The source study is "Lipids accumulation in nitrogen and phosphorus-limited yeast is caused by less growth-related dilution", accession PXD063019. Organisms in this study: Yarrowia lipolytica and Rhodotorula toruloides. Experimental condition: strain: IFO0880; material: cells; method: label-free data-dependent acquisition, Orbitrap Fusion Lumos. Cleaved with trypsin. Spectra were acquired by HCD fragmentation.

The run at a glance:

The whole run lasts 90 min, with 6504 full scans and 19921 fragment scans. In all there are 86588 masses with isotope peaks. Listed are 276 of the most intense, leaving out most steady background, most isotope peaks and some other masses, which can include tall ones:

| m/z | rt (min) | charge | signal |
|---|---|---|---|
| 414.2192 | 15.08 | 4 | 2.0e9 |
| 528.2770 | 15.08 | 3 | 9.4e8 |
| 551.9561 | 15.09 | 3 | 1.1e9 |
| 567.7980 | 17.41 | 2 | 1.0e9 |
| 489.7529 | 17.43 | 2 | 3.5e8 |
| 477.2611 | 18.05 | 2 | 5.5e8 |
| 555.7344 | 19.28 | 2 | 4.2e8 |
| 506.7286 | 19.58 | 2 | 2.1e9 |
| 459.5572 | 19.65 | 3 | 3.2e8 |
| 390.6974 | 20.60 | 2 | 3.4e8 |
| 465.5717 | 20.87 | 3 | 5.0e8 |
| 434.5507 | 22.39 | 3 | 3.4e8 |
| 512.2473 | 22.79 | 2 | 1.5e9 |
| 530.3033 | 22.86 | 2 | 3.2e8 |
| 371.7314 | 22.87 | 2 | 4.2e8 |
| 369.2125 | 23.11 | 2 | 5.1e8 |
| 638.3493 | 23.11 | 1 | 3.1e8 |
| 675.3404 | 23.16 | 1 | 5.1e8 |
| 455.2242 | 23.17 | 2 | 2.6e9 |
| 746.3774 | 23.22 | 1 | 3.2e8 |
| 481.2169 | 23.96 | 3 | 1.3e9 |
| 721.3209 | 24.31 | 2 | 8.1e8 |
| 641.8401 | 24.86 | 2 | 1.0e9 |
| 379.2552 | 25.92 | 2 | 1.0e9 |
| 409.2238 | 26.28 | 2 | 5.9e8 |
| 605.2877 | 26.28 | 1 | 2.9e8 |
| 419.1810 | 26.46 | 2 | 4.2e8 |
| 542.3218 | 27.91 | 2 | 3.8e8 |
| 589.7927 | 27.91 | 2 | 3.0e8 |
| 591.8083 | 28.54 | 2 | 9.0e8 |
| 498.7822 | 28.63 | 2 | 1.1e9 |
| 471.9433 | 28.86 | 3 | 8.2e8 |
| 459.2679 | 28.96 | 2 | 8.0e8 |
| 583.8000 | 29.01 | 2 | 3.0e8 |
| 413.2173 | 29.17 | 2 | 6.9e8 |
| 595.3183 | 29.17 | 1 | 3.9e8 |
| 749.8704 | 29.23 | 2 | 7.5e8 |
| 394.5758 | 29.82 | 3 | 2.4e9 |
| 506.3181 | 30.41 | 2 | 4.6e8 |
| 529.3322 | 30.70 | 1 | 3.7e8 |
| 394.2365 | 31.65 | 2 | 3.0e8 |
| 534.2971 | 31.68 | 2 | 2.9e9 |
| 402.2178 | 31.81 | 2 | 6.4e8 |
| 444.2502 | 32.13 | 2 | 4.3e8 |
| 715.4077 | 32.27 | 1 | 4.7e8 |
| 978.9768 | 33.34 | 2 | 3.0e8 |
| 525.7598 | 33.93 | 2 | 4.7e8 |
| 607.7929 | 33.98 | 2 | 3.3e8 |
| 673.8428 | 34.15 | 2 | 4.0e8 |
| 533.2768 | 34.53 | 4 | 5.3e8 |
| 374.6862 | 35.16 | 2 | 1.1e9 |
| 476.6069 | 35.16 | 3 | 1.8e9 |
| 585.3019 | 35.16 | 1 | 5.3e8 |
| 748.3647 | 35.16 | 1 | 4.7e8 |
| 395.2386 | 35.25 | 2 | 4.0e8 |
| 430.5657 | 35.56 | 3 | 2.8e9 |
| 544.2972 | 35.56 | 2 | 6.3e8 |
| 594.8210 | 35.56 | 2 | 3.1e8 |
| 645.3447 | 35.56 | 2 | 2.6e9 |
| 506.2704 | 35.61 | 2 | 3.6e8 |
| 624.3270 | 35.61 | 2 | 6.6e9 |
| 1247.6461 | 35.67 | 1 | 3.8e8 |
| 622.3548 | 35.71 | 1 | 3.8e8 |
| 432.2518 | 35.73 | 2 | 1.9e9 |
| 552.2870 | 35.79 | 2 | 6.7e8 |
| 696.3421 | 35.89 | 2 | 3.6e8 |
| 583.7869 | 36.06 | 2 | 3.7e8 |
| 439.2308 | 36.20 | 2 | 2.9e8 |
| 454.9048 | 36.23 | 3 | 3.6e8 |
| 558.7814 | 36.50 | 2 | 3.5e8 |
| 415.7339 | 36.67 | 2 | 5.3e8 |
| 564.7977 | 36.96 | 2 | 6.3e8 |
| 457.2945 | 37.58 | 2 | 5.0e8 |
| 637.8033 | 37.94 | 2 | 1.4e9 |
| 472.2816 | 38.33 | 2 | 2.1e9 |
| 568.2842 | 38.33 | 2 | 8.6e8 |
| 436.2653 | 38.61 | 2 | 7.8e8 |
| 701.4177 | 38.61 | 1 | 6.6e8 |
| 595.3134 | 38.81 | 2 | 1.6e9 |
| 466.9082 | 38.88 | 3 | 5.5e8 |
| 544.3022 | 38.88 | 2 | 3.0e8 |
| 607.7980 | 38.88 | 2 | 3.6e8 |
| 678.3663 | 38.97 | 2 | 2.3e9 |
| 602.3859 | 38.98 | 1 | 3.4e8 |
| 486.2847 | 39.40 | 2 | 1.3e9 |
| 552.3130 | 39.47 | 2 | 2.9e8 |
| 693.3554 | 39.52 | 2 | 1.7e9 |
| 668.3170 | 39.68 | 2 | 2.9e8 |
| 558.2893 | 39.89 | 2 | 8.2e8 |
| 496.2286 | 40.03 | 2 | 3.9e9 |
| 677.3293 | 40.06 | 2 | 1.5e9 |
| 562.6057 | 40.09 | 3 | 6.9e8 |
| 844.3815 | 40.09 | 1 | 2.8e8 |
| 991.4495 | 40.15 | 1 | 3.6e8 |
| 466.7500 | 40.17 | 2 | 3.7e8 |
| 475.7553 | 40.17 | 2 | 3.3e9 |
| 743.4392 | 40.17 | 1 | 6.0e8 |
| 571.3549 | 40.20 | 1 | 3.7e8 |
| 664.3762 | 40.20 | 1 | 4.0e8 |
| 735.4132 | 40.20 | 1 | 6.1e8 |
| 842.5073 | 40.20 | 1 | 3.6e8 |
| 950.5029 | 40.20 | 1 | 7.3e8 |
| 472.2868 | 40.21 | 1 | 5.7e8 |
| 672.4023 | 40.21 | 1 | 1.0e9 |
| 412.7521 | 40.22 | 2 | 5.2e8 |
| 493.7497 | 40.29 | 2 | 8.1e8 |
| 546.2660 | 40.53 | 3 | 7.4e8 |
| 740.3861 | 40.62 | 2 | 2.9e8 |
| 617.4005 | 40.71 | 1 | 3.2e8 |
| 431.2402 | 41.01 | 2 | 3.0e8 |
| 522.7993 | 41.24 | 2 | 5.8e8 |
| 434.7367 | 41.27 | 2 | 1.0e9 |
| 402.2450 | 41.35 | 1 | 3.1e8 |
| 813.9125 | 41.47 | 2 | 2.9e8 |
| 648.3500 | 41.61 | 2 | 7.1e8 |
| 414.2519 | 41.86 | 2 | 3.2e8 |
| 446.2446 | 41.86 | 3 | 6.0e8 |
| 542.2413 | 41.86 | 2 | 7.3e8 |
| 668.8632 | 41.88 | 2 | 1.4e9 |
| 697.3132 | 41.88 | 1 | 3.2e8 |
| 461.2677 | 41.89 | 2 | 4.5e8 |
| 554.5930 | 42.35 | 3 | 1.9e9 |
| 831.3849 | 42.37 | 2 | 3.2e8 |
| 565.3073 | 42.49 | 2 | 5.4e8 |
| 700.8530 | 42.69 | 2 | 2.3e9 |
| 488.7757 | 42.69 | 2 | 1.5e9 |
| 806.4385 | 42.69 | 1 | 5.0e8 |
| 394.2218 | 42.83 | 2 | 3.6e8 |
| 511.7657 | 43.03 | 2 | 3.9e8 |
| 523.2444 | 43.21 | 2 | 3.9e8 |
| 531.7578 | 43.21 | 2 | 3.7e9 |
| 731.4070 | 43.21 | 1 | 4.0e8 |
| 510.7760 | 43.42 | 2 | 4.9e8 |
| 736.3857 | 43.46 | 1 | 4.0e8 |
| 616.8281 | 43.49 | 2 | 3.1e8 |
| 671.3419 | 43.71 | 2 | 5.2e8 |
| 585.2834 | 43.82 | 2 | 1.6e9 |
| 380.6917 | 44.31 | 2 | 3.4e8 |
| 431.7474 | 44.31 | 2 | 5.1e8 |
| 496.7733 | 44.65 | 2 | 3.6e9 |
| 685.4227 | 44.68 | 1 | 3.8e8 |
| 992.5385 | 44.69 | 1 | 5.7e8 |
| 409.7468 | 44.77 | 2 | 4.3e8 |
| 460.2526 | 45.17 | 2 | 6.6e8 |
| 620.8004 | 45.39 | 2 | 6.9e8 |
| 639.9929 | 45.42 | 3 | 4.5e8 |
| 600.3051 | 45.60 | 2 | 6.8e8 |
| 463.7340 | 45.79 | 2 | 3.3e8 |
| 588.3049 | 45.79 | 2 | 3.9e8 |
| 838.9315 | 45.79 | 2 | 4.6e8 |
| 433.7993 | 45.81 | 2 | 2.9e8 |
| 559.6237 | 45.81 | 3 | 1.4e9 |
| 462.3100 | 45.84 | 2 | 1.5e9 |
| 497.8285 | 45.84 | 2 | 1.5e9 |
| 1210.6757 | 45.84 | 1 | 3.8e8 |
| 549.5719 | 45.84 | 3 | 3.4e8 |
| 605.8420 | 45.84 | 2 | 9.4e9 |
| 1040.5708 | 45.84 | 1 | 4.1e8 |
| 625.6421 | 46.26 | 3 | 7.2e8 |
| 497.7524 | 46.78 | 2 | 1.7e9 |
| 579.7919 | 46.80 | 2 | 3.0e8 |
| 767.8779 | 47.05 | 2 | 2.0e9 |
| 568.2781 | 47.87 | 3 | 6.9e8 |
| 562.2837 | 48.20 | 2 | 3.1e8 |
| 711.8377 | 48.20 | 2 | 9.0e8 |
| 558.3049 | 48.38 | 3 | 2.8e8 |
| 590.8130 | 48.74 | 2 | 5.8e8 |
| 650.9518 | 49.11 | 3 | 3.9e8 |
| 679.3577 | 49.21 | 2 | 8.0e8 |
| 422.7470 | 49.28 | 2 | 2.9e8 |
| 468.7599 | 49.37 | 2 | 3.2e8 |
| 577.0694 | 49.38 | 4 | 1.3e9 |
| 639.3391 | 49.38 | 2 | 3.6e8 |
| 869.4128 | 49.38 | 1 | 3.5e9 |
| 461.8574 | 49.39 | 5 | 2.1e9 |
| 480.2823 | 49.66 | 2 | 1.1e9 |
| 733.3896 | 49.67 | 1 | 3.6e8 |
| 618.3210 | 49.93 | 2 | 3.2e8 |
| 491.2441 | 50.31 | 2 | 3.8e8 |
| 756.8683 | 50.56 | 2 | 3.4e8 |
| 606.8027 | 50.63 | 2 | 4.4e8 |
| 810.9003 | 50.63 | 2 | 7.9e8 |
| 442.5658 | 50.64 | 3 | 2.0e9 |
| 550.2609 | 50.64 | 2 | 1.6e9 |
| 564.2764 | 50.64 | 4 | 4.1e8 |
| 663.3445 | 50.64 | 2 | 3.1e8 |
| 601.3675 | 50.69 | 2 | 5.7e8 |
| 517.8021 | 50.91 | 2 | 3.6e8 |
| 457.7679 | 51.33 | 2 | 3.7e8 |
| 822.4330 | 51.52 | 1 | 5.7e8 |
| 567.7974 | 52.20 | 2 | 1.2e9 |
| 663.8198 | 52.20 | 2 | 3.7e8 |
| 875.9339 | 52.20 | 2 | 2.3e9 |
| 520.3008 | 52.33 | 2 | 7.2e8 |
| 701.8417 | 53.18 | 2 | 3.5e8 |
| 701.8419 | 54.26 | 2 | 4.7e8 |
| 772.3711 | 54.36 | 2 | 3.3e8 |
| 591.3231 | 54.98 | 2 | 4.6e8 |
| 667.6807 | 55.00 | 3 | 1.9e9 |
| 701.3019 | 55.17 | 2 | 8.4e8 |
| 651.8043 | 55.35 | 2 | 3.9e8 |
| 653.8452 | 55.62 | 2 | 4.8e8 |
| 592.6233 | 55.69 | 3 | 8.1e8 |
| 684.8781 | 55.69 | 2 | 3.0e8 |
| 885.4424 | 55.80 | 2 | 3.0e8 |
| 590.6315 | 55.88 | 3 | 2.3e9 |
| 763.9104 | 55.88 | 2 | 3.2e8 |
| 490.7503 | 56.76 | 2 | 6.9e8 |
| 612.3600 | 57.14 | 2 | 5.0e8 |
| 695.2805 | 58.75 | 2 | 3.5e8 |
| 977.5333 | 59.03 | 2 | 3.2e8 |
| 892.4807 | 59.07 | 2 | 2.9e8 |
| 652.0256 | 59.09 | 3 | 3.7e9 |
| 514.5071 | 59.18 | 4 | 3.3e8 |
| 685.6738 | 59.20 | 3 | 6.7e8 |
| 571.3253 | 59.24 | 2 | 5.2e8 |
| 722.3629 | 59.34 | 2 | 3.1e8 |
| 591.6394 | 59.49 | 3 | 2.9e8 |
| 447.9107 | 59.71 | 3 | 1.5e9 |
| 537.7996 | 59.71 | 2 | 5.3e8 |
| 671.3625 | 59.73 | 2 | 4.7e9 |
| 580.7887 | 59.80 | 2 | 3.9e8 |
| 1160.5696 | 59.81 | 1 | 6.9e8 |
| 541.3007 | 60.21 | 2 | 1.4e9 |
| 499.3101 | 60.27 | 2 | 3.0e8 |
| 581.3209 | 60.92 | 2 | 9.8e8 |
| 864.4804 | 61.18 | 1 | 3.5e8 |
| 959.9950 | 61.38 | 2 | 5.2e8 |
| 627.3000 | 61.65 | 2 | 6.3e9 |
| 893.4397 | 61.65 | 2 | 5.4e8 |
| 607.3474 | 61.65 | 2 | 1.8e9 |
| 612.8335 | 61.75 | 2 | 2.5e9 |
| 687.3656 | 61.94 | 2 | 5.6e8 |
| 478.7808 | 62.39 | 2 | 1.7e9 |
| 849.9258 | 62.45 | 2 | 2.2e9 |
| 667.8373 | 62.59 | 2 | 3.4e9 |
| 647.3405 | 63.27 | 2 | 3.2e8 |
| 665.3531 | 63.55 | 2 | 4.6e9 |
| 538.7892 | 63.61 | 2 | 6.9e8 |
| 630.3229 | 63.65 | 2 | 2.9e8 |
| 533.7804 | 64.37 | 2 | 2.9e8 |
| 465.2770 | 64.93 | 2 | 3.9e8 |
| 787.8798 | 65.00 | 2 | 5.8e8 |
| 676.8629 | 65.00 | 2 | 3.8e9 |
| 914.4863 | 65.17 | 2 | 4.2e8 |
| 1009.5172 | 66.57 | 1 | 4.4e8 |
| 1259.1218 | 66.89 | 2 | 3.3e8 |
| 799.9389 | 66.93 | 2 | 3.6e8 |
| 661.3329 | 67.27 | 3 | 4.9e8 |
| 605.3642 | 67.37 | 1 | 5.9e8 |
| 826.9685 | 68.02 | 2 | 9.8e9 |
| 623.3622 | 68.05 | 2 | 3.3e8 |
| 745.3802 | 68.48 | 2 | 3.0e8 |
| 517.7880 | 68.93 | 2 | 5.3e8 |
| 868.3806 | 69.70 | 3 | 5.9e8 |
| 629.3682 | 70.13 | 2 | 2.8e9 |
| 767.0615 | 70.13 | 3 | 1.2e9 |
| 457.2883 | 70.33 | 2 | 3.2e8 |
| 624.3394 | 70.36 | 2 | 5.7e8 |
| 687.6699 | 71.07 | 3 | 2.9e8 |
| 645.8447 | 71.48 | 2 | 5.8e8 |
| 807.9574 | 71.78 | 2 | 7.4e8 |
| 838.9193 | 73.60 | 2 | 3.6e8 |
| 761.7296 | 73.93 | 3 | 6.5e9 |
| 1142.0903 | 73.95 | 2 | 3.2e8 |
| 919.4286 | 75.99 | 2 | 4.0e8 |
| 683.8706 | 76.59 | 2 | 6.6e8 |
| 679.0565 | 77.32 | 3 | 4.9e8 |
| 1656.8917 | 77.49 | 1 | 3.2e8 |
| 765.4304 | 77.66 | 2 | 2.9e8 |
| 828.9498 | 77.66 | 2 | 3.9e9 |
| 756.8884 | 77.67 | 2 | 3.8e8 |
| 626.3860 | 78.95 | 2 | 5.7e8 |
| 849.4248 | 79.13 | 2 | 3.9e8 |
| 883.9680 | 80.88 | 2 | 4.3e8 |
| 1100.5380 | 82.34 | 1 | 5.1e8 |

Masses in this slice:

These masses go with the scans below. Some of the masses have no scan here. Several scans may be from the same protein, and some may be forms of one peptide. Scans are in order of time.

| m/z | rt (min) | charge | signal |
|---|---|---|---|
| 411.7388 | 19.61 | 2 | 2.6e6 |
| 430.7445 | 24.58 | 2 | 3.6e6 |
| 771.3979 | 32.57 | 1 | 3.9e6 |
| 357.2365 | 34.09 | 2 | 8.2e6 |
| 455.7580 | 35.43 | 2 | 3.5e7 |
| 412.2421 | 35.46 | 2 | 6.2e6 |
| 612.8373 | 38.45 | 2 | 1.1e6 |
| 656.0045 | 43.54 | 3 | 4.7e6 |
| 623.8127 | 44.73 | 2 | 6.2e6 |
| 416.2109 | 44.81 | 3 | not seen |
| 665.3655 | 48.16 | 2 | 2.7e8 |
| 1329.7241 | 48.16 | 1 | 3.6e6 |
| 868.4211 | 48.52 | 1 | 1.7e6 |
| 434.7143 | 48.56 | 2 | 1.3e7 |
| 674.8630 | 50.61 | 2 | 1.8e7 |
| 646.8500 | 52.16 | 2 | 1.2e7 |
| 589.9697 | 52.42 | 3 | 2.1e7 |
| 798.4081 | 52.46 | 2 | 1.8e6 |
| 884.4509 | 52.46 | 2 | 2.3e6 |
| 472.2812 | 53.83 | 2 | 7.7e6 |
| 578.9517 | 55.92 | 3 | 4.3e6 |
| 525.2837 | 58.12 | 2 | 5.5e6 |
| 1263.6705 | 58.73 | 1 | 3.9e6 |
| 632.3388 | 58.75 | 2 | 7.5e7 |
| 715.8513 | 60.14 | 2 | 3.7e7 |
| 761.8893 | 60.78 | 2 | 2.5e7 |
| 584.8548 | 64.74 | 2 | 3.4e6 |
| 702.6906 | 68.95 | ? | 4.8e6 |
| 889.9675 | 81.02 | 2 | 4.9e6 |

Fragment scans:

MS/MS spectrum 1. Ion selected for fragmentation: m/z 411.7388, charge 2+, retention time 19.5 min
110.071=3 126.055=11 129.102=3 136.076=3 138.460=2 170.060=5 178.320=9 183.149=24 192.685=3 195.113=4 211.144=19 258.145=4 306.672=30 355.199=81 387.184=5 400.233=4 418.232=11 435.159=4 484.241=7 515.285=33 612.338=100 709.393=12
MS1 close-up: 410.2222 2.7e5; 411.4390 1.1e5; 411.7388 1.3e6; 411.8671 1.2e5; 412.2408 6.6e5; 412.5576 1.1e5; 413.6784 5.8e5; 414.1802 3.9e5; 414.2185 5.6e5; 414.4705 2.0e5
Proposed sequence: IPPPPSSK [near certain]
Explained peaks: [(129.102, "y1-H2O"), (183.149, "a2"), (195.113, "int PP"), (211.144, "b2"), (258.145, "y5++"), (306.672, "y6++"), (355.199, "y7++"), (418.232, "y4"), (515.285, "y5"), (612.338, "y6"), (709.393, "y7")]

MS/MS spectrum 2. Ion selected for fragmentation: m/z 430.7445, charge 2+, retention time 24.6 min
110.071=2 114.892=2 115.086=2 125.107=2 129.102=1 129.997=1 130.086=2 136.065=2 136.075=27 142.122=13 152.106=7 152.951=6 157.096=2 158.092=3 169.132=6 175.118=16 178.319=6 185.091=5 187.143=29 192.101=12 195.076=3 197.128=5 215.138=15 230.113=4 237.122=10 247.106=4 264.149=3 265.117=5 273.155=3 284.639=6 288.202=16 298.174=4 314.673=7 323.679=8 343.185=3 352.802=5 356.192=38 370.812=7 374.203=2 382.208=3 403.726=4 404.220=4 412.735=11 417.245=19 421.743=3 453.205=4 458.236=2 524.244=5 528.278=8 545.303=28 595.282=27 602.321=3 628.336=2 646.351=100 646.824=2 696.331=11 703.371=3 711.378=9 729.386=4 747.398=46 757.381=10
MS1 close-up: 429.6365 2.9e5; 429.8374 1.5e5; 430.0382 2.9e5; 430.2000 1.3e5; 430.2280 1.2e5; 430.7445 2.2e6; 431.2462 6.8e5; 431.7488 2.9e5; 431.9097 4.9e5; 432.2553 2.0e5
Proposed sequence: LTTQEIR [very likely]
Explained peaks: [(158.092, "y1-NH3"), (175.118, "y1"), (187.143, "a2"), (197.128, "b2-H2O"), (215.138, "b2"), (230.113, "int TQ"), (264.149, "y4-H2O++"), (273.155, "y4++"), (288.202, "y2"), (298.174, "b3-H2O"), (314.673, "y5-H2O++"), (323.679, "y5++"), (374.203, "y6++"), (417.245, "y3"), (421.743, "precursor-H2O++"), (528.278, "y4-NH3"), (545.303, "y4"), (628.336, "y5-H2O"), (646.351, "y5"), (729.386, "y6-H2O"), (747.398, "y6")]

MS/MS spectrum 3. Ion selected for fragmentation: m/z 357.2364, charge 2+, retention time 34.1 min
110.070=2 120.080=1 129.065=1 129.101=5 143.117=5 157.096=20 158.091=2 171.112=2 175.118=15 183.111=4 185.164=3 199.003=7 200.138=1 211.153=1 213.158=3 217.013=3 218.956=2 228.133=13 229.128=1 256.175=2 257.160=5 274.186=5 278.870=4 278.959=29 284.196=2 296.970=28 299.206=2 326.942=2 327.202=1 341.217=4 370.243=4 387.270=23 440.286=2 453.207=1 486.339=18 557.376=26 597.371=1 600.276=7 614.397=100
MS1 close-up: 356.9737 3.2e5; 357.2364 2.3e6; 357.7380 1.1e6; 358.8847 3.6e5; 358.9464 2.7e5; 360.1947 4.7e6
Proposed sequence: VGAVLVR [near certain]
Explained peaks: [(129.065, "int GA"), (129.101, "a2"), (143.117, "int AV-CO"), (157.096, "b2"), (158.091, "y1-NH3"), (171.112, "int AV"), (175.118, "y1"), (185.164, "int VL-CO"), (200.138, "a3"), (213.158, "int VL"), (228.133, "b3"), (256.175, "y2-H2O"), (257.160, "y2-NH3"), (274.186, "y2"), (284.196, "int AVL"), (299.206, "a4"), (327.202, "b4"), (341.217, "int GAVL"), (370.243, "y3-NH3"), (387.270, "y3"), (440.286, "b5"), (486.339, "y4"), (557.376, "y5"), (597.371, "y6-NH3"), (614.397, "y6")]

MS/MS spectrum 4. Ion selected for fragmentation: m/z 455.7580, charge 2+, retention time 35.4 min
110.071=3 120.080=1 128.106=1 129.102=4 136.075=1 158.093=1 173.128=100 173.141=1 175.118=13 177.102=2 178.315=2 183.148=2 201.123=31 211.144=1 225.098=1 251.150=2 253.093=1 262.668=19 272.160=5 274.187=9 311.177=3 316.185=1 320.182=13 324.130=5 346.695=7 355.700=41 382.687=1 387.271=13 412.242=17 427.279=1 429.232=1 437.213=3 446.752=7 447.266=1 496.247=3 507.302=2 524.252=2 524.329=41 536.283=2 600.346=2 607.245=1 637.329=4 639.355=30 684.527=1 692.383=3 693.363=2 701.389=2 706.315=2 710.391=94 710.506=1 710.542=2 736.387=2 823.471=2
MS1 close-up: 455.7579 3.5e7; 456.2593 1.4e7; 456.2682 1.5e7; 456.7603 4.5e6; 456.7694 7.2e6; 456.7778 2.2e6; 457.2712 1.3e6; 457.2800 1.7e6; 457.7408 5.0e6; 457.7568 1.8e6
Proposed sequence: SLADHLVR [near certain]
Explained peaks: [(110.071, "immonium H"), (158.093, "y1-NH3"), (173.128, "a2"), (175.118, "y1"), (201.123, "b2"), (225.098, "int DH-CO"), (251.150, "int HL"), (253.093, "int DH"), (262.668, "y4++"), (272.160, "b3"), (274.187, "y2"), (311.177, "y5-H2O++"), (320.182, "y5++"), (324.130, "int ADH"), (346.695, "y6-H2O++"), (355.700, "y6++"), (387.271, "y3"), (412.242, "y7++"), (437.213, "int LADH"), (446.752, "precursor-H2O++"), (507.302, "y4-NH3"), (524.329, "y4"), (637.329, "b6"), (639.355, "y5"), (692.383, "y6-H2O"), (693.363, "y6-NH3"), (710.391, "y6"), (823.471, "y7")]

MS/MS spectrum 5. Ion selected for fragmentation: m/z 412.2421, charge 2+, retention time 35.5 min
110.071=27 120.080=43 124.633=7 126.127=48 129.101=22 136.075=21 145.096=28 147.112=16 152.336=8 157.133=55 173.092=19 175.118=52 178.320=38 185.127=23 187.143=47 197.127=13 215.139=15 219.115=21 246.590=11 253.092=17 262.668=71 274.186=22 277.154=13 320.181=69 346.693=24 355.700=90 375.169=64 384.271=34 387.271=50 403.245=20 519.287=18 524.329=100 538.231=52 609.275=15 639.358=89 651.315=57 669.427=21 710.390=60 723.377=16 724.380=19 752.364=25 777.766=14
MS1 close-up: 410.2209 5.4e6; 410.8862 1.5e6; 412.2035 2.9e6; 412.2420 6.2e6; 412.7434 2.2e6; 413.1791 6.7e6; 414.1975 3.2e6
Against scan 4, the neutral mass is about 87.03 Da lighter. Recurring here: that scan's y2, y3, y4, y4++, y5, y5++, y6 and y6++. Moved by the same mass: that scan's b3 to 185.127 (b2 here).
Proposed sequence: LADHLVR [very likely]
Explained peaks: [(110.071, "immonium H"), (157.133, "a2"), (175.118, "y1"), (185.127, "b2"), (253.092, "int DH"), (262.668, "y4++"), (274.186, "y2"), (320.181, "y5++"), (346.693, "y6-H2O++"), (355.700, "y6++"), (387.271, "y3"), (524.329, "y4"), (639.358, "y5"), (710.390, "y6")]

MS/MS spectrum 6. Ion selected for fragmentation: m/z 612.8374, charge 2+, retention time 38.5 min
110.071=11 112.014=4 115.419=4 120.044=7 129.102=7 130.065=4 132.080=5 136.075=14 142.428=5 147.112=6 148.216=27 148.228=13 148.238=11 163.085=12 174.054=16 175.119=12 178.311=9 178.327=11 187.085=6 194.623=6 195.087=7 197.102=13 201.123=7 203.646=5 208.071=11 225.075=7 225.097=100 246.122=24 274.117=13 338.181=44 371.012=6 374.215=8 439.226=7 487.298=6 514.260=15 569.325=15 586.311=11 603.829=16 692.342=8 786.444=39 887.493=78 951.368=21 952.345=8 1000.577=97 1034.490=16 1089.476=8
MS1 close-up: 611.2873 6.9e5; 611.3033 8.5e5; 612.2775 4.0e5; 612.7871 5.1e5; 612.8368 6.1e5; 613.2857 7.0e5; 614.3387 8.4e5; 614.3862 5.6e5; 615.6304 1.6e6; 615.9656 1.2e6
Proposed sequence: SHLTGELIAGAR [near certain]
Explained peaks: [(110.071, "immonium H"), (175.119, "y1"), (197.102, "a2"), (225.097, "b2"), (338.181, "b3"), (374.215, "y4"), (439.226, "b4"), (487.298, "y5"), (569.325, "y11++"), (603.829, "precursor-H2O++"), (786.444, "y8"), (887.493, "y9"), (1000.577, "y10")]

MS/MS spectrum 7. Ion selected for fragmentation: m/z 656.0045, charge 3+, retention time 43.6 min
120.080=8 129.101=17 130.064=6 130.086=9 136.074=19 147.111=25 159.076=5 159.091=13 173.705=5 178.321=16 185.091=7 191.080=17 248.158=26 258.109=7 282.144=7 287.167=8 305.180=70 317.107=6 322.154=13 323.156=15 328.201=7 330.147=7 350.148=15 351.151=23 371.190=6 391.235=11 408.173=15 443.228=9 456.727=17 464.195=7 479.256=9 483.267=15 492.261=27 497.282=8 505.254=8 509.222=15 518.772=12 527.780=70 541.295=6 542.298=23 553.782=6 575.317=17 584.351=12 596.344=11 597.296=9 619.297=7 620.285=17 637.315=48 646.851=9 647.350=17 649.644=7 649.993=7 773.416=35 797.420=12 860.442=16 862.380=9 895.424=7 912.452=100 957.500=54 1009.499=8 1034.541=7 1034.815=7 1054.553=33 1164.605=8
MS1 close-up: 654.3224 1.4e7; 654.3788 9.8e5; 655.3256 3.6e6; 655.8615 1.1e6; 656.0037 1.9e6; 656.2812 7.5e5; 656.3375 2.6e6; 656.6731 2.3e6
Proposed sequence: RPTQLSNDPPSPTPSPFK [near certain]
Explained peaks: [(120.080, "immonium F"), (129.101, "y1-H2O"), (130.086, "y1-NH3"), (147.111, "y1"), (185.091, "int PS"), (282.144, "int PPS"), (317.107, "int SND"), (391.235, "y3"), (456.727, "b8++"), (479.256, "y9++"), (483.267, "b4"), (505.254, "b9++"), (518.772, "y10-H2O++"), (527.780, "y10++"), (553.782, "b10++"), (575.317, "y5"), (596.344, "b5"), (597.296, "b11++"), (637.315, "b12-NH3++"), (649.993, "precursor-H2O+++"), (773.416, "y7"), (797.420, "b7"), (860.442, "y8"), (895.424, "b8-NH3"), (912.452, "b8"), (957.500, "y9"), (1009.499, "b9"), (1054.553, "y10")]

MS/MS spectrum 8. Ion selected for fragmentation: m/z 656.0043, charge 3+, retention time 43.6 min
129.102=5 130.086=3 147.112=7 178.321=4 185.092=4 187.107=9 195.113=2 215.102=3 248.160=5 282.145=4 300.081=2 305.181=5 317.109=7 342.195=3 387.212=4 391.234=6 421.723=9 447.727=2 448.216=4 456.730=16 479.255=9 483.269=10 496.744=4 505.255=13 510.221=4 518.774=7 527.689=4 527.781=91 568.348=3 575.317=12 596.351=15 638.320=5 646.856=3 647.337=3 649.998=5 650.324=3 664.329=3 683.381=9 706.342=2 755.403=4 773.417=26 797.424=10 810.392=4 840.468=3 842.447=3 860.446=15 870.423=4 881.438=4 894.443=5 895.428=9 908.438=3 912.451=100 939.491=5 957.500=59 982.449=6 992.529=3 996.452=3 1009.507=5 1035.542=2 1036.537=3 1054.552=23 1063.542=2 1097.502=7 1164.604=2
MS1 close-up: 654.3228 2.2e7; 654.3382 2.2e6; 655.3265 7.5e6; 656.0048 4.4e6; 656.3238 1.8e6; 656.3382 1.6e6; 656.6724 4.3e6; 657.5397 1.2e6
The same precursor as scan 7 and at about the same time. Recurring here: that scan's y3, y5, y7, y8, y9, y9++, y10 and y10++.
Proposed sequence: RPTQLSNDPPSPTPSPFK [near certain]
Explained peaks: [(129.102, "y1-H2O"), (130.086, "y1-NH3"), (147.112, "y1"), (185.092, "int PS"), (195.113, "int PP"), (282.145, "int PPS"), (317.109, "int SND"), (342.195, "b6++"), (387.212, "y7++"), (391.234, "y3"), (421.723, "y8-H2O++"), (447.727, "b8-H2O++"), (448.216, "b8-NH3++"), (456.730, "b8++"), (479.255, "y9++"), (483.269, "b4"), (496.744, "b9-NH3++"), (505.255, "b9++"), (518.774, "y10-H2O++"), (527.781, "y10++"), (575.317, "y5"), (596.351, "b5"), (649.998, "precursor-H2O+++"), (650.324, "precursor-NH3+++"), (683.381, "b6"), (755.403, "y7-H2O"), (773.417, "y7"), (797.424, "b7"), (860.446, "y8"), (894.443, "b8-H2O"), (895.428, "b8-NH3"), (912.451, "b8"), (939.491, "y9-H2O"), (957.500, "y9"), (1009.507, "b9"), (1036.537, "y10-H2O"), (1054.552, "y10")]

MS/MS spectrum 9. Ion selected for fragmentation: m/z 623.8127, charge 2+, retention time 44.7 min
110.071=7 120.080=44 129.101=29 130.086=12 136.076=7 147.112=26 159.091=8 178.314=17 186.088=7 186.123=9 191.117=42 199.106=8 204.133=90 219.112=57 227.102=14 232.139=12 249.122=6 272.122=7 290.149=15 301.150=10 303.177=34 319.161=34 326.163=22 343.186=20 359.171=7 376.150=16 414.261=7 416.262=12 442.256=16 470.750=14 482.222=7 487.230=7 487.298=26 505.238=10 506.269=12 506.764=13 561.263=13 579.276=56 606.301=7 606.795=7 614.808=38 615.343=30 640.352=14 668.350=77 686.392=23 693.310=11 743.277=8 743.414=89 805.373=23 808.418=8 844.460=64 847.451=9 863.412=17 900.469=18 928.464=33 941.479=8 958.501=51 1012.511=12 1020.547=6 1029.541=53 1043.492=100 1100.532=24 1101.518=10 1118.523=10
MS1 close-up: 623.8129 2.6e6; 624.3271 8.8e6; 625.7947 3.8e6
Proposed sequence: WRVPEPYN[+0.9840]GK [near certain]
Explained peaks: [(129.101, "y1-H2O"), (130.086, "y1-NH3"), (136.076, "immonium Y"), (147.112, "y1"), (159.091, "immonium W"), (186.123, "y2-H2O"), (204.133, "y2"), (301.150, "y3-H2O"), (319.161, "y3"), (326.163, "b2-NH3"), (343.186, "b2"), (376.150, "int PYN[+0.9840]"), (414.261, "a3"), (442.256, "b3"), (482.222, "y4"), (579.276, "y5"), (614.808, "precursor-H2O++"), (640.352, "a5"), (668.350, "b5"), (805.373, "y7"), (900.469, "a7"), (928.464, "b7"), (1043.492, "b8")]

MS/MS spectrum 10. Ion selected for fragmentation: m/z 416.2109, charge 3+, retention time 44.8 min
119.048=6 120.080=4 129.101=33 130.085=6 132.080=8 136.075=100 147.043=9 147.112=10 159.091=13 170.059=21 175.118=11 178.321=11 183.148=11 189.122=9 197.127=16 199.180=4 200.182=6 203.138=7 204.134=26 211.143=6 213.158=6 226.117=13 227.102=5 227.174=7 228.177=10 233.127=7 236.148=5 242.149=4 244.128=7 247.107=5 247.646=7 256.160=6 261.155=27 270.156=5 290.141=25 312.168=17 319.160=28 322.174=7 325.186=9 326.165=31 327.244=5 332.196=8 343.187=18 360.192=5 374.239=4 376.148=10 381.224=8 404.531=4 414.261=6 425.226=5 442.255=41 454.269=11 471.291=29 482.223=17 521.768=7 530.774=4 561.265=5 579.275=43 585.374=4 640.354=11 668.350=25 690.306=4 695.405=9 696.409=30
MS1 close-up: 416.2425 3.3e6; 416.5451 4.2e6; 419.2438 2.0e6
The same neutral mass as scan 9, at another charge and at about the same time. Recurring here: that scan's b2, b3, b5, y1, y2, y3, y4 and y5.
Proposed sequence: WRVPEPYN[+0.9840]GK [near certain]
Explained peaks: [(129.101, "y1-H2O"), (130.085, "y1-NH3"), (136.075, "immonium Y"), (147.112, "y1"), (159.091, "immonium W"), (197.127, "int VP"), (204.134, "y2"), (227.102, "int PE"), (261.155, "b4-H2O++"), (270.156, "b4++"), (290.141, "y5++"), (319.160, "y3"), (343.187, "b2"), (376.148, "int PYN[+0.9840]"), (414.261, "a3"), (425.226, "b3-NH3"), (442.255, "b3"), (482.223, "y4"), (521.768, "y9-H2O++"), (530.774, "y9++"), (579.275, "y5"), (640.354, "a5"), (668.350, "b5"), (690.306, "y6-H2O")]

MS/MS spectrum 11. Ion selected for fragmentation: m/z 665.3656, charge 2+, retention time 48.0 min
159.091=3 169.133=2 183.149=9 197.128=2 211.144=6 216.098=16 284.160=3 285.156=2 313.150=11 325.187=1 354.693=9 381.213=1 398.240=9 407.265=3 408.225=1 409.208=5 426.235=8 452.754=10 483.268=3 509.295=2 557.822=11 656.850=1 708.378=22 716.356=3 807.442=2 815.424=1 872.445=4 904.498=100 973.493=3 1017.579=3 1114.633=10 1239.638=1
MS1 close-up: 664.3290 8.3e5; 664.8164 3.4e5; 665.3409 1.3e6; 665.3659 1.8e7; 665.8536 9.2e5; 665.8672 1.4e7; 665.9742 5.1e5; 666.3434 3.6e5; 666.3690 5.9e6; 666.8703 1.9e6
Proposed sequence: TNPLPVPQPNPR [near certain]
Explained peaks: [(169.133, "int PV-CO"), (183.149, "int PL-CO"), (197.128, "int PV"), (211.144, "int PL"), (216.098, "b2"), (285.156, "a3"), (313.150, "b3"), (325.187, "int NPL"), (354.693, "y6++"), (398.240, "a4"), (407.265, "int PLPV"), (408.225, "b4-H2O"), (409.208, "b4-NH3"), (426.235, "b4"), (452.754, "y8++"), (483.268, "y4"), (509.295, "y9++"), (557.822, "y10++"), (656.850, "precursor-NH3++"), (708.378, "y6"), (807.442, "y7"), (904.498, "y8"), (1017.579, "y9"), (1114.633, "y10")]

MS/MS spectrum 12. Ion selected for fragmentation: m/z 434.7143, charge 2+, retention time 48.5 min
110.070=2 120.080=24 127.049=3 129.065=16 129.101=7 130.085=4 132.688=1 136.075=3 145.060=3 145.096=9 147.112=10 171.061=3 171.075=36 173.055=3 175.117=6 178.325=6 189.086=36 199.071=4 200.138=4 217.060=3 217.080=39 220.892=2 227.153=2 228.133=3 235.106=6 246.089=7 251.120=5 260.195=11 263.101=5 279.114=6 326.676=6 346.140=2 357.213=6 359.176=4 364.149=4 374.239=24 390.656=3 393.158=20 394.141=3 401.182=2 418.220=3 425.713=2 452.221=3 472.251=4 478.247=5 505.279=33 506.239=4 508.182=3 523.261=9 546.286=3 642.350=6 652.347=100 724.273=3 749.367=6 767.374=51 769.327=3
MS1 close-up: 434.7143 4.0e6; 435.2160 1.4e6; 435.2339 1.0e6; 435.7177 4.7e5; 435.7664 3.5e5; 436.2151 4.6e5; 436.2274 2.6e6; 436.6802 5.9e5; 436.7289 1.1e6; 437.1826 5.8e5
Proposed sequence: TDFMNLK [near certain]
Explained peaks: [(120.080, "immonium F"), (129.101, "y1-H2O"), (130.085, "y1-NH3"), (147.112, "y1"), (189.086, "a2"), (199.071, "b2-H2O"), (200.138, "int NL-CO"), (217.080, "b2"), (228.133, "int NL"), (235.106, "int DF-CO"), (246.089, "int MN"), (251.120, "int FM-CO"), (260.195, "y2"), (263.101, "int DF"), (279.114, "int FM"), (326.676, "y5++"), (346.140, "b3-H2O"), (357.213, "y3-NH3"), (364.149, "b3"), (374.239, "y3"), (393.158, "int FMN"), (394.141, "int DFM"), (425.713, "precursor-H2O++"), (505.279, "y4"), (506.239, "int FMNL"), (508.182, "int DFMN"), (652.347, "y5"), (749.367, "y6-H2O"), (767.374, "y6")]

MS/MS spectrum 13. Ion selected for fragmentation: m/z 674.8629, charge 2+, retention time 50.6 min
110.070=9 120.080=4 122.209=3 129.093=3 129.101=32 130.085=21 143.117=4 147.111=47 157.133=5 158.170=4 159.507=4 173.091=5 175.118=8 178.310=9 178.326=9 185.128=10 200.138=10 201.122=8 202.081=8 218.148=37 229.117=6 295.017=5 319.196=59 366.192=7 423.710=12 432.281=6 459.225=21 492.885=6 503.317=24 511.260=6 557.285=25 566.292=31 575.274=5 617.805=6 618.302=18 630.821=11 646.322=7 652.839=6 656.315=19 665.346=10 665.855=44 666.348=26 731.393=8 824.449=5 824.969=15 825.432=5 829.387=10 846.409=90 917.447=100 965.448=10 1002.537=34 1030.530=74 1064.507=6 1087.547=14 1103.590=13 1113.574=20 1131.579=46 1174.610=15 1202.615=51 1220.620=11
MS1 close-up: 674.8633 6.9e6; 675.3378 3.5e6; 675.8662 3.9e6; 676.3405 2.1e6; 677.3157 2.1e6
Proposed sequence: RGQFELDAITAK [near certain]
Explained peaks: [(120.080, "immonium F"), (129.101, "y1-H2O"), (130.085, "y1-NH3"), (147.111, "y1"), (157.133, "int AI-CO"), (173.091, "int TA"), (185.128, "int AI"), (200.138, "y2-H2O"), (201.122, "y2-NH3"), (218.148, "y2"), (229.117, "int LD"), (319.196, "y3"), (366.192, "b6++"), (423.710, "b7++"), (432.281, "y4"), (459.225, "b8++"), (503.317, "y5"), (557.285, "b10-H2O++"), (566.292, "b10++"), (618.302, "b5"), (665.855, "precursor-H2O++"), (666.348, "precursor-NH3++"), (731.393, "b6"), (829.387, "b7-NH3"), (846.409, "b7"), (917.447, "b8"), (1002.537, "a9"), (1030.530, "b9"), (1103.590, "a10"), (1113.574, "b10-H2O"), (1131.579, "b10"), (1174.610, "y11-H2O"), (1202.615, "b11")]

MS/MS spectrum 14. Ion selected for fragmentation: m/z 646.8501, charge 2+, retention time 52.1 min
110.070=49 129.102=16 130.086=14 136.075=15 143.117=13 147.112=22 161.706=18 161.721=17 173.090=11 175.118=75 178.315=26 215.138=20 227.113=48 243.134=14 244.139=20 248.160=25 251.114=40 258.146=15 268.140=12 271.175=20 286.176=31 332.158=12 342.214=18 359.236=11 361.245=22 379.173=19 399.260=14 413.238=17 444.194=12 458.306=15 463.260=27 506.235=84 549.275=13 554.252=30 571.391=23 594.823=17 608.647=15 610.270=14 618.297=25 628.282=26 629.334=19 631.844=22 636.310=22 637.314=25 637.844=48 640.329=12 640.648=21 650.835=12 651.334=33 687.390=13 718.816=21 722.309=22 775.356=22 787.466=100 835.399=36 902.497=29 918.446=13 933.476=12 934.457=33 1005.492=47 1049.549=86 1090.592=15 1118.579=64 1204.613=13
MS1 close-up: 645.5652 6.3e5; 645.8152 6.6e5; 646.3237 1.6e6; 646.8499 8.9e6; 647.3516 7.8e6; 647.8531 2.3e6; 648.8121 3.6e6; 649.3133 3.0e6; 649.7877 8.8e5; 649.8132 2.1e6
Proposed sequence: SRFDSEIVALR [near certain]
Explained peaks: [(175.118, "y1"), (215.138, "int EI-CO"), (227.113, "b2-NH3"), (243.134, "int EI"), (244.139, "b2"), (271.175, "y2-NH3"), (342.214, "y3-NH3"), (359.236, "y3"), (413.238, "int EIVA"), (458.306, "y4"), (506.235, "b4"), (571.391, "y5"), (594.823, "y10-NH3++"), (637.844, "precursor-H2O++"), (722.309, "b6"), (787.466, "y7"), (835.399, "b7"), (902.497, "y8"), (934.457, "b8"), (1005.492, "b9"), (1049.549, "y9"), (1118.579, "b10")]

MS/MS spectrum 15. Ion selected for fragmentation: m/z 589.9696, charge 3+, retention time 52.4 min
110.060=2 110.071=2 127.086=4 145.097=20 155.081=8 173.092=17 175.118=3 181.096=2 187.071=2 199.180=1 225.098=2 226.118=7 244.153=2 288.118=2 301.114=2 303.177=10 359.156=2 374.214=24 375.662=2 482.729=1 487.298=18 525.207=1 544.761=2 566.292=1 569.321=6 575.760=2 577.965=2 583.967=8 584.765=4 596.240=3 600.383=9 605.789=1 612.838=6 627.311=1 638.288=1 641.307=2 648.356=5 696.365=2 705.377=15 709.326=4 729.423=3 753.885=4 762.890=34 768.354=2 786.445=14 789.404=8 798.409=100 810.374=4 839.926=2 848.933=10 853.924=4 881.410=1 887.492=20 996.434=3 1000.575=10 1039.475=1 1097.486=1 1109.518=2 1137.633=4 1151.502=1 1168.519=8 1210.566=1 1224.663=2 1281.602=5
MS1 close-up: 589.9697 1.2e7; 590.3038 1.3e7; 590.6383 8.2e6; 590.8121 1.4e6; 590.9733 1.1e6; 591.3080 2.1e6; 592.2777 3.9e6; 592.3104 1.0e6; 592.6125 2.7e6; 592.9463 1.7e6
Compared with scan 6, this peptide measures about 543.23 Da heavier. Recurring here: scan 6's y1, y4, y5, y8, y9, y10 and y11++. Shifted by that mass: that scan's b3 to 881.410 (b9 here).
Proposed sequence: ATADNASHLTGELIAGAR [near certain]
Explained peaks: [(110.071, "immonium H"), (145.097, "a2"), (155.081, "b2-H2O"), (173.092, "b2"), (175.118, "y1"), (187.071, "int AD"), (225.098, "int SH"), (226.118, "b3-H2O"), (244.153, "y5++"), (288.118, "int TAD"), (301.114, "int ADN"), (303.177, "y3"), (359.156, "b4"), (374.214, "y4"), (375.662, "b8-H2O++"), (482.729, "b10-H2O++"), (487.298, "y5"), (566.292, "y17+++"), (569.321, "y11++"), (575.760, "b12-H2O++"), (583.967, "precursor-H2O+++"), (584.765, "b12++"), (600.383, "y6"), (612.838, "y12++"), (641.307, "b13++"), (648.356, "y13++"), (696.365, "y14-H2O++"), (705.377, "y14++"), (729.423, "y7"), (753.885, "y15-H2O++"), (762.890, "y15++"), (786.445, "y8"), (789.404, "y16-H2O++"), (798.409, "y16++"), (839.926, "y17-H2O++"), (848.933, "y17++"), (881.410, "b9"), (887.492, "y9"), (1000.575, "y10"), (1039.475, "b11"), (1137.633, "y11"), (1151.502, "b12-NH3"), (1168.519, "b12"), (1224.663, "y12"), (1281.602, "b13")]

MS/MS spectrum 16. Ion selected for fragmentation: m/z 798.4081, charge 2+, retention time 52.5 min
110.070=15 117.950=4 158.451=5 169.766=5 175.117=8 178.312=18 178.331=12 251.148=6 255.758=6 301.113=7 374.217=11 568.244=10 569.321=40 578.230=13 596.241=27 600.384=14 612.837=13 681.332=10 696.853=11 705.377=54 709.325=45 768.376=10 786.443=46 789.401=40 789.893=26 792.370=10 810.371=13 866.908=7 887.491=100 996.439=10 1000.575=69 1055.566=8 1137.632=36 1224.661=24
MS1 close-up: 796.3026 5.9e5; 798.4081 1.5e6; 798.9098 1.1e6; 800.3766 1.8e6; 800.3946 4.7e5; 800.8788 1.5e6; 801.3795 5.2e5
Relative to scan 15, this peptide measures about 172.09 Da lighter. Recurring here: scan 15's y8, y9, y10, y11, y11++, y12, y12++ and y14++. Moved by the same mass: scan 15's b9 to 709.325 (b7 here), b12 to 996.439 (b10 here).
Proposed sequence: ADNASHLTGELIAGAR [near certain]
Explained peaks: [(110.070, "immonium H"), (175.117, "y1"), (251.148, "int HL"), (301.113, "b3"), (374.217, "y4"), (568.244, "a6"), (569.321, "y11++"), (578.230, "b6-H2O"), (596.241, "b6"), (600.384, "y6"), (612.837, "y12++"), (681.332, "a7"), (705.377, "y14++"), (709.325, "b7"), (786.443, "y8"), (789.401, "precursor-H2O++"), (789.893, "precursor-NH3++"), (792.370, "b8-H2O"), (810.371, "b8"), (887.491, "y9"), (996.439, "b10"), (1000.575, "y10"), (1137.632, "y11"), (1224.661, "y12")]

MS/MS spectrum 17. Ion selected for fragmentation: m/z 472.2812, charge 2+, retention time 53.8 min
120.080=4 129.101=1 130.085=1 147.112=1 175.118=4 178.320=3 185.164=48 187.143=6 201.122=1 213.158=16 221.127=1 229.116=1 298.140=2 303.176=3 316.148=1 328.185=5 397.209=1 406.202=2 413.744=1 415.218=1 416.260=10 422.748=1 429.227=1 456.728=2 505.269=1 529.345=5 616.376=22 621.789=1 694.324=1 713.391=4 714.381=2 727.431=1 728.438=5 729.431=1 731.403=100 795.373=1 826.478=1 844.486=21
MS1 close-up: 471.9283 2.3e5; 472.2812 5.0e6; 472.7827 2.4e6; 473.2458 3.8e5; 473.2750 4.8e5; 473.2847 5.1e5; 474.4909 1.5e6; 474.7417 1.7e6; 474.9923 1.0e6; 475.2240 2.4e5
Proposed sequence: VLDSLLQR [near certain]
Explained peaks: [(175.118, "y1"), (185.164, "a2"), (201.122, "int SL"), (213.158, "b2"), (229.116, "int LD"), (298.140, "int LDS-H2O"), (303.176, "y2"), (316.148, "int LDS"), (328.185, "b3"), (397.209, "b4-H2O"), (413.744, "y7-H2O++"), (415.218, "b4"), (416.260, "y3"), (422.748, "y7++"), (529.345, "y4"), (616.376, "y5"), (713.391, "y6-H2O"), (714.381, "y6-NH3"), (731.403, "y6"), (826.478, "y7-H2O"), (844.486, "y7")]

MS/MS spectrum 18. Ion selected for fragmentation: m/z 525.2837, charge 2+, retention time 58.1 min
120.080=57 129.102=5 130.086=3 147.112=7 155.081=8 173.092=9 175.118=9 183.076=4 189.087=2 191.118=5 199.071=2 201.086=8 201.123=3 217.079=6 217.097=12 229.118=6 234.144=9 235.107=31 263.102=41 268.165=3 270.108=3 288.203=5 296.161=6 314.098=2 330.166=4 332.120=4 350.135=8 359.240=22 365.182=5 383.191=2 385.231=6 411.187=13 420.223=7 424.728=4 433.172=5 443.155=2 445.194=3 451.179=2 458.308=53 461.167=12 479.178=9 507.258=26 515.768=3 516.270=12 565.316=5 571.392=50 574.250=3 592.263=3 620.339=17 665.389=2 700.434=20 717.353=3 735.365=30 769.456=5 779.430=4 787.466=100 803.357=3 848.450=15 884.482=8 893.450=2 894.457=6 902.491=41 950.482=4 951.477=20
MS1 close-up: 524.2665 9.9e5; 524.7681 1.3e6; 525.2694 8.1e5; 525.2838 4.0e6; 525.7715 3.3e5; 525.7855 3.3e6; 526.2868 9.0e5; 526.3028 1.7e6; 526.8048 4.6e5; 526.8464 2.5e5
Relative to scan 14, the neutral mass is about 243.13 Da lighter. Shared peaks include scan 14's y1, y3, y4, y5, y7 and y8. Moved by the same mass: that scan's b4 to 263.102 (b2 here), b6 to 479.178 (b4 here), b7 to 592.263 (b5 here).
Proposed sequence: FDSEIVALR [near certain]
Explained peaks: [(120.080, "immonium F"), (175.118, "y1"), (189.087, "int SE-CO"), (199.071, "int SE-H2O"), (217.079, "int SE"), (235.107, "a2"), (263.102, "b2"), (288.203, "y2"), (330.166, "int SEI"), (332.120, "b3-H2O"), (350.135, "b3"), (359.240, "y3"), (385.231, "y7-H2O++"), (445.194, "int DSEI"), (451.179, "a4"), (458.308, "y4"), (461.167, "b4-H2O"), (479.178, "b4"), (571.392, "y5"), (574.250, "b5-H2O"), (592.263, "b5"), (700.434, "y6"), (769.456, "y7-H2O"), (787.466, "y7"), (884.482, "y8-H2O"), (902.491, "y8")]

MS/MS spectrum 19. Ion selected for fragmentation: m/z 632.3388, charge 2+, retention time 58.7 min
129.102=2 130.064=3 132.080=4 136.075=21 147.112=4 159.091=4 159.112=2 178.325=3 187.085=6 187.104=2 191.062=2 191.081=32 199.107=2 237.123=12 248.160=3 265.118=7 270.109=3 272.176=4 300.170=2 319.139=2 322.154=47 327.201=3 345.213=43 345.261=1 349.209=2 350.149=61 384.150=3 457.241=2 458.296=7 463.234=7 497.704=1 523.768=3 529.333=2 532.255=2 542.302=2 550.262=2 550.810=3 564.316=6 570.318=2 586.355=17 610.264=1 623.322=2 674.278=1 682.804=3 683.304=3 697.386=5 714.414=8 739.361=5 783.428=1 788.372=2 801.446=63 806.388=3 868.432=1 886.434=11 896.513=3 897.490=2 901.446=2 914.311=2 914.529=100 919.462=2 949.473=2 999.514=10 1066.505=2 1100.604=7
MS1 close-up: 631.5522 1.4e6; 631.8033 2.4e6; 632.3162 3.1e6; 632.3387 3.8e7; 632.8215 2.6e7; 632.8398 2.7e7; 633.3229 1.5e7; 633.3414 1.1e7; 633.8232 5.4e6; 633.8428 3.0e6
Proposed sequence: YWLSQGALPTK [near certain]
Explained peaks: [(129.102, "y1-H2O"), (136.075, "immonium Y"), (147.112, "y1"), (159.091, "immonium W"), (199.107, "int PT"), (248.160, "y2"), (272.176, "int WL-CO"), (300.170, "int WL"), (322.154, "a2"), (327.201, "y3-H2O"), (345.213, "y3"), (350.149, "b2"), (458.296, "y4"), (463.234, "b3"), (529.333, "y5"), (532.255, "b4-H2O"), (550.262, "b4"), (550.810, "y10++"), (586.355, "y6"), (697.386, "y7-NH3"), (714.414, "y7"), (783.428, "y8-H2O"), (788.372, "b7-H2O"), (801.446, "y8"), (806.388, "b7"), (896.513, "y9-H2O"), (914.529, "y9"), (919.462, "b8"), (1100.604, "y10")]
Probable second peptide in the scan: TYLFSATMTTK, 2+, precursor 632.32. Ions: b2 265.118, y3 349.209, y7 739.361, y8 886.434, y9 999.514

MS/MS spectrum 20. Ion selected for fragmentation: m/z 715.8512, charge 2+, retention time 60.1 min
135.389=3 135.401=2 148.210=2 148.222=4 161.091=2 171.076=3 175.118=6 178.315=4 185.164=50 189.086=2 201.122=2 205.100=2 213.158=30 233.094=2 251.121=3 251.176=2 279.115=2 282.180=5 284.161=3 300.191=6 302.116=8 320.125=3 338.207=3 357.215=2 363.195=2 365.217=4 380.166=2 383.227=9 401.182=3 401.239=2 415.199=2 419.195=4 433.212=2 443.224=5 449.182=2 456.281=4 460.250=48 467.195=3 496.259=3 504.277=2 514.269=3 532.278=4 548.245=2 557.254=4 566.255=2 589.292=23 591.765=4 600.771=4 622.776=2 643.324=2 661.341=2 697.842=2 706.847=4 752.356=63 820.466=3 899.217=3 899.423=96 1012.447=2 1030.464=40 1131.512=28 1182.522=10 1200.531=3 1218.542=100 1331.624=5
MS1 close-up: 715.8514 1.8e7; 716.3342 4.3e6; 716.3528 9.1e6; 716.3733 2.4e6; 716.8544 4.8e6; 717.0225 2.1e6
Proposed sequence: VLSTMFYEPSTR [near certain]
Explained peaks: [(161.091, "int ST-CO"), (171.076, "int ST-H2O"), (175.118, "y1"), (185.164, "a2"), (189.086, "int ST"), (201.122, "int LS"), (205.100, "int TM-CO"), (213.158, "b2"), (233.094, "int TM"), (251.121, "int MF-CO"), (279.115, "int MF"), (282.180, "b3-H2O"), (300.191, "b3"), (302.116, "int STM-H2O"), (320.125, "int STM"), (363.195, "y3"), (380.166, "int TMF"), (383.227, "b4-H2O"), (401.239, "b4"), (433.212, "int LSTM"), (443.224, "y4-NH3"), (460.250, "y4"), (467.195, "int STMF"), (514.269, "b5-H2O"), (532.278, "b5"), (557.254, "y9-H2O++"), (566.255, "y9++"), (589.292, "y5"), (600.771, "y10-H2O++"), (661.341, "b6-H2O"), (706.847, "precursor-H2O++"), (752.356, "y6"), (899.423, "y7"), (1012.447, "y8-H2O"), (1030.464, "y8"), (1131.512, "y9"), (1200.531, "y10-H2O"), (1218.542, "y10"), (1331.624, "y11")]

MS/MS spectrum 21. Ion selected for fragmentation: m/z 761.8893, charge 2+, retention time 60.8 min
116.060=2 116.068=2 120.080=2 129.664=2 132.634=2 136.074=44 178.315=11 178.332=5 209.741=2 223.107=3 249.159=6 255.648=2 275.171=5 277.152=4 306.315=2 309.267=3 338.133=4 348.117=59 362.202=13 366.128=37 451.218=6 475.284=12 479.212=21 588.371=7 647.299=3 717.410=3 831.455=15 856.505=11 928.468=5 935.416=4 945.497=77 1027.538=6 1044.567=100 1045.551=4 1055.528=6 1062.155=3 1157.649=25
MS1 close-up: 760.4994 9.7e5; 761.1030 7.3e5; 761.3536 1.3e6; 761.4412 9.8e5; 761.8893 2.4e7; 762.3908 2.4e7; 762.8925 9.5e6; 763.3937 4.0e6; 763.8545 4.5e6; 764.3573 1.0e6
Proposed sequence: DSYIVNNEILSGAK [near certain]
Explained peaks: [(136.074, "immonium Y"), (249.159, "int YI-CO"), (275.171, "y3"), (277.152, "int YI"), (338.133, "a3"), (348.117, "b3-H2O"), (362.202, "y4"), (366.128, "b3"), (451.218, "a4"), (475.284, "y5"), (479.212, "b4"), (588.371, "y6"), (717.410, "y7"), (831.455, "y8"), (928.468, "y9-NH3"), (935.416, "b8"), (945.497, "y9"), (1027.538, "y10-NH3"), (1044.567, "y10"), (1157.649, "y11")]

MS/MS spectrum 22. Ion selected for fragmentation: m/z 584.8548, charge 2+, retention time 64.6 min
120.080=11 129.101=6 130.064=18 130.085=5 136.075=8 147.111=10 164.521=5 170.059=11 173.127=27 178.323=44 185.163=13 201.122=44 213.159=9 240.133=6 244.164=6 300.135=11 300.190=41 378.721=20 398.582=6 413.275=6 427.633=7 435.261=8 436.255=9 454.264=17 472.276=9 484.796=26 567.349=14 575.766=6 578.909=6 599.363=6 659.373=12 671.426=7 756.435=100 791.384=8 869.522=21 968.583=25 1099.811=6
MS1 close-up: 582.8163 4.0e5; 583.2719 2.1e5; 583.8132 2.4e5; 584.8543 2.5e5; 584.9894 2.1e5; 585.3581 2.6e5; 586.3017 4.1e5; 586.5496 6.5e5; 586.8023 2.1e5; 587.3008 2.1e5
Proposed sequence: TVVLPGLVNTR [near certain]
Explained peaks: [(173.127, "a2"), (185.163, "int VL-CO"), (201.122, "b2"), (213.159, "int VL"), (300.190, "b3"), (378.721, "y7++"), (413.275, "b4"), (435.261, "y8++"), (484.796, "y9++"), (567.349, "b6"), (659.373, "y6"), (756.435, "y7"), (869.522, "y8"), (968.583, "y9")]

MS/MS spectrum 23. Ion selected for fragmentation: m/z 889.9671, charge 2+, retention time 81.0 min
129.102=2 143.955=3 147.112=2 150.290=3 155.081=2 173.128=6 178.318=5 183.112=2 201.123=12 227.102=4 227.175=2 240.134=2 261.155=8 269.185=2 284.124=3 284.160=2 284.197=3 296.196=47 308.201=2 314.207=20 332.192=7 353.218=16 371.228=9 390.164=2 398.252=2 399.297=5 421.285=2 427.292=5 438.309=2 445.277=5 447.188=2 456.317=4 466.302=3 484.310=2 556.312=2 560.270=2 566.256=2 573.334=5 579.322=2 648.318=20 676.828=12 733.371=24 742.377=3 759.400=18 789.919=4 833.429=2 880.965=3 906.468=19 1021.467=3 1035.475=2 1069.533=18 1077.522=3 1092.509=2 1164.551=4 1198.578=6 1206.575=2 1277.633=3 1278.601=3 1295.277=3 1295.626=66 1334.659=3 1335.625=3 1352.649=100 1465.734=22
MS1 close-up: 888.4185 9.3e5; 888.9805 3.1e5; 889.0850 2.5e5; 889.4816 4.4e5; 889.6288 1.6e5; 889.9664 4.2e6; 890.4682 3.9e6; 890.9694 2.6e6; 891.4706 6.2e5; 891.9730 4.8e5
Proposed sequence: ISILGPEYFGEQLANK [near certain]
Explained peaks: [(129.102, "y1-H2O"), (147.112, "y1"), (155.081, "int GP"), (173.128, "a2"), (183.112, "b2-H2O"), (201.123, "b2"), (227.102, "int PE"), (227.175, "int IL"), (261.155, "y2"), (284.124, "int GPE"), (284.197, "int ILG"), (296.196, "b3-H2O"), (314.207, "b3"), (332.192, "y3"), (371.228, "int SILG"), (390.164, "int PEY"), (399.297, "a4"), (427.292, "b4"), (445.277, "y4"), (447.188, "int GPEY"), (456.317, "a5"), (466.302, "b5-H2O"), (484.310, "b5"), (556.312, "y5-NH3"), (573.334, "y5"), (648.318, "y11++"), (676.828, "y12++"), (733.371, "y13++"), (742.377, "y7-NH3"), (759.400, "y7"), (789.919, "y14++"), (833.429, "y15++"), (880.965, "precursor-H2O++"), (906.468, "y8"), (1069.533, "y9"), (1198.578, "y10"), (1278.601, "y11-NH3"), (1295.626, "y11"), (1334.659, "b12"), (1335.625, "y12-NH3"), (1352.649, "y12"), (1465.734, "y13")]

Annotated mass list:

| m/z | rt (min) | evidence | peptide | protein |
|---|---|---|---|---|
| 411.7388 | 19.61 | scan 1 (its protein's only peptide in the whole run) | IPPPPSSK | Amino-acid acetyltransferase, mitochondrial (A0A0K3CJG3) (rests on one peptide) |
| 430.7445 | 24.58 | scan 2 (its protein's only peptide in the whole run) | LTTQEIR | Cleavage and polyadenylation specificity factor subunit 2 (A0A511KIM6) (rests on one peptide) |
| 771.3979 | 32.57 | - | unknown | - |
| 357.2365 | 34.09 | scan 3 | VGAVLVR | Deoxycytidylate deaminase (A0A0K3C7M0) |
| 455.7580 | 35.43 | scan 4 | SLADHLVR | Deoxycytidylate deaminase (A0A0K3C7M0) |
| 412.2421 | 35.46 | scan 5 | LADHLVR | Deoxycytidylate deaminase (A0A0K3C7M0) |
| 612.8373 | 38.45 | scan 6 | SHLTGELIAGAR | Ammonium-dependent carbamoyl phosphate synthetase (A0A2T0A411) |
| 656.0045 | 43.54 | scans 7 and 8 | RPTQLSNDPPSPTPSPFK | Deoxycytidylate deaminase (A0A0K3C7M0) |
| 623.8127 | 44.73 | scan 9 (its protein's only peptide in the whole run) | WRVPEPYN[+0.9840]GK | Putative ribosomal protein L6 (A0A0K3CLE7) (rests on one peptide) |
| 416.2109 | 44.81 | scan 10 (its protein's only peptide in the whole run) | WRVPEPYN[+0.9840]GK | Putative ribosomal protein L6 (A0A0K3CLE7) (rests on one peptide) |
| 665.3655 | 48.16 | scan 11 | TNPLPVPQPNPR | Ribosomal protein S16-domain containing protein (A0A0K3CNJ8) |
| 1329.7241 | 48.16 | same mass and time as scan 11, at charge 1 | TNPLPVPQPNPR | Ribosomal protein S16-domain containing protein (A0A0K3CNJ8) |
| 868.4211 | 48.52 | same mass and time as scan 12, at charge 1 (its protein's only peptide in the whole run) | TDFMNLK | RHTO0S21e01068g1_1 (A0A061BLP9) (rests on one peptide) |
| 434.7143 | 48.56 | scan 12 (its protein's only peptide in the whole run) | TDFMNLK | RHTO0S21e01068g1_1 (A0A061BLP9) (rests on one peptide) |
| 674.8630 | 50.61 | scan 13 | RGQFELDAITAK | RHTO0S07e03004g1_1 (A0A061B4V0) |
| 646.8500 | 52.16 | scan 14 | SRFDSEIVALR | RHTO0S07e03004g1_1 (A0A061B4V0) |
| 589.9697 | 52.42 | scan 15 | ATADNASHLTGELIAGAR | Ammonium-dependent carbamoyl phosphate synthetase (A0A2T0A411) |
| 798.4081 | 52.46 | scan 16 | ADNASHLTGELIAGAR | Ammonium-dependent carbamoyl phosphate synthetase (A0A2T0A411) |
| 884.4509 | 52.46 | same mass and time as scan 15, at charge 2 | ATADNASHLTGELIAGAR | Ammonium-dependent carbamoyl phosphate synthetase (A0A2T0A411) |
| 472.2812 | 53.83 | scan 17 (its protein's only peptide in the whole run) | VLDSLLQR | Conserved oligomeric Golgi complex subunit 8 (A0A0K3CQW9) (rests on one peptide) |
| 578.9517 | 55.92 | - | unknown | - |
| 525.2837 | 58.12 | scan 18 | FDSEIVALR | RHTO0S07e03004g1_1 (A0A061B4V0) |
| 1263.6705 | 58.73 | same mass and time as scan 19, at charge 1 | YWLSQGALPTK | Ribosomal protein S16-domain containing protein (A0A0K3CNJ8) |
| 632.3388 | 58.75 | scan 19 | YWLSQGALPTK | Ribosomal protein S16-domain containing protein (A0A0K3CNJ8) |
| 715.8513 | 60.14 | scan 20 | VLSTMFYEPSTR | Ammonium-dependent carbamoyl phosphate synthetase (A0A2T0A411) |
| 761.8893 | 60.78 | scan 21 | DSYIVNNEILSGAK | Ammonium-dependent carbamoyl phosphate synthetase (A0A2T0A411) |
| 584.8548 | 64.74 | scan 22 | TVVLPGLVNTR | Ammonium-dependent carbamoyl phosphate synthetase (A0A2T0A411) |
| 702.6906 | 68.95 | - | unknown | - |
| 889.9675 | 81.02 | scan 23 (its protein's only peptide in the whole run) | ISILGPEYFGEQLANK | Small subunit of acetolactate synthase-domain containing protein (A0A0K3CMP7) (rests on one peptide) |

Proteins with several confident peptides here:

- Scans 3, 4, 5, 7 and 8: 4 peptides of Deoxycytidylate deaminase (FGENESH: predicted gene_1.679, A0A0K3C7M0). These scans cover residues 470-477, 617-634 and 731-737 of its 889 residues.
- Scans 6, 15, 16, 20, 21 and 22: 6 peptides of Ammonium-dependent carbamoyl phosphate synthetase (AAT19DRAFT_16681, A0A2T0A411). These scans cover residues 1505-1515, 1581-1598, 1990-2001 and 2189-2202 of its 2253 residues.
- Scans 11 and 19: 2 peptides of Ribosomal protein S16-domain containing protein (FGENESH: predicted gene_13.244, A0A0K3CNJ8). These scans cover residues 93-103 and 117-128 of its 165 residues.
- Scans 13, 14 and 18: 3 peptides of RHTO0S07e03004g1_1 (RHTO0S_07e03004g, A0A061B4V0). These scans cover residues 797-807 and 840-851 of its 1227 residues.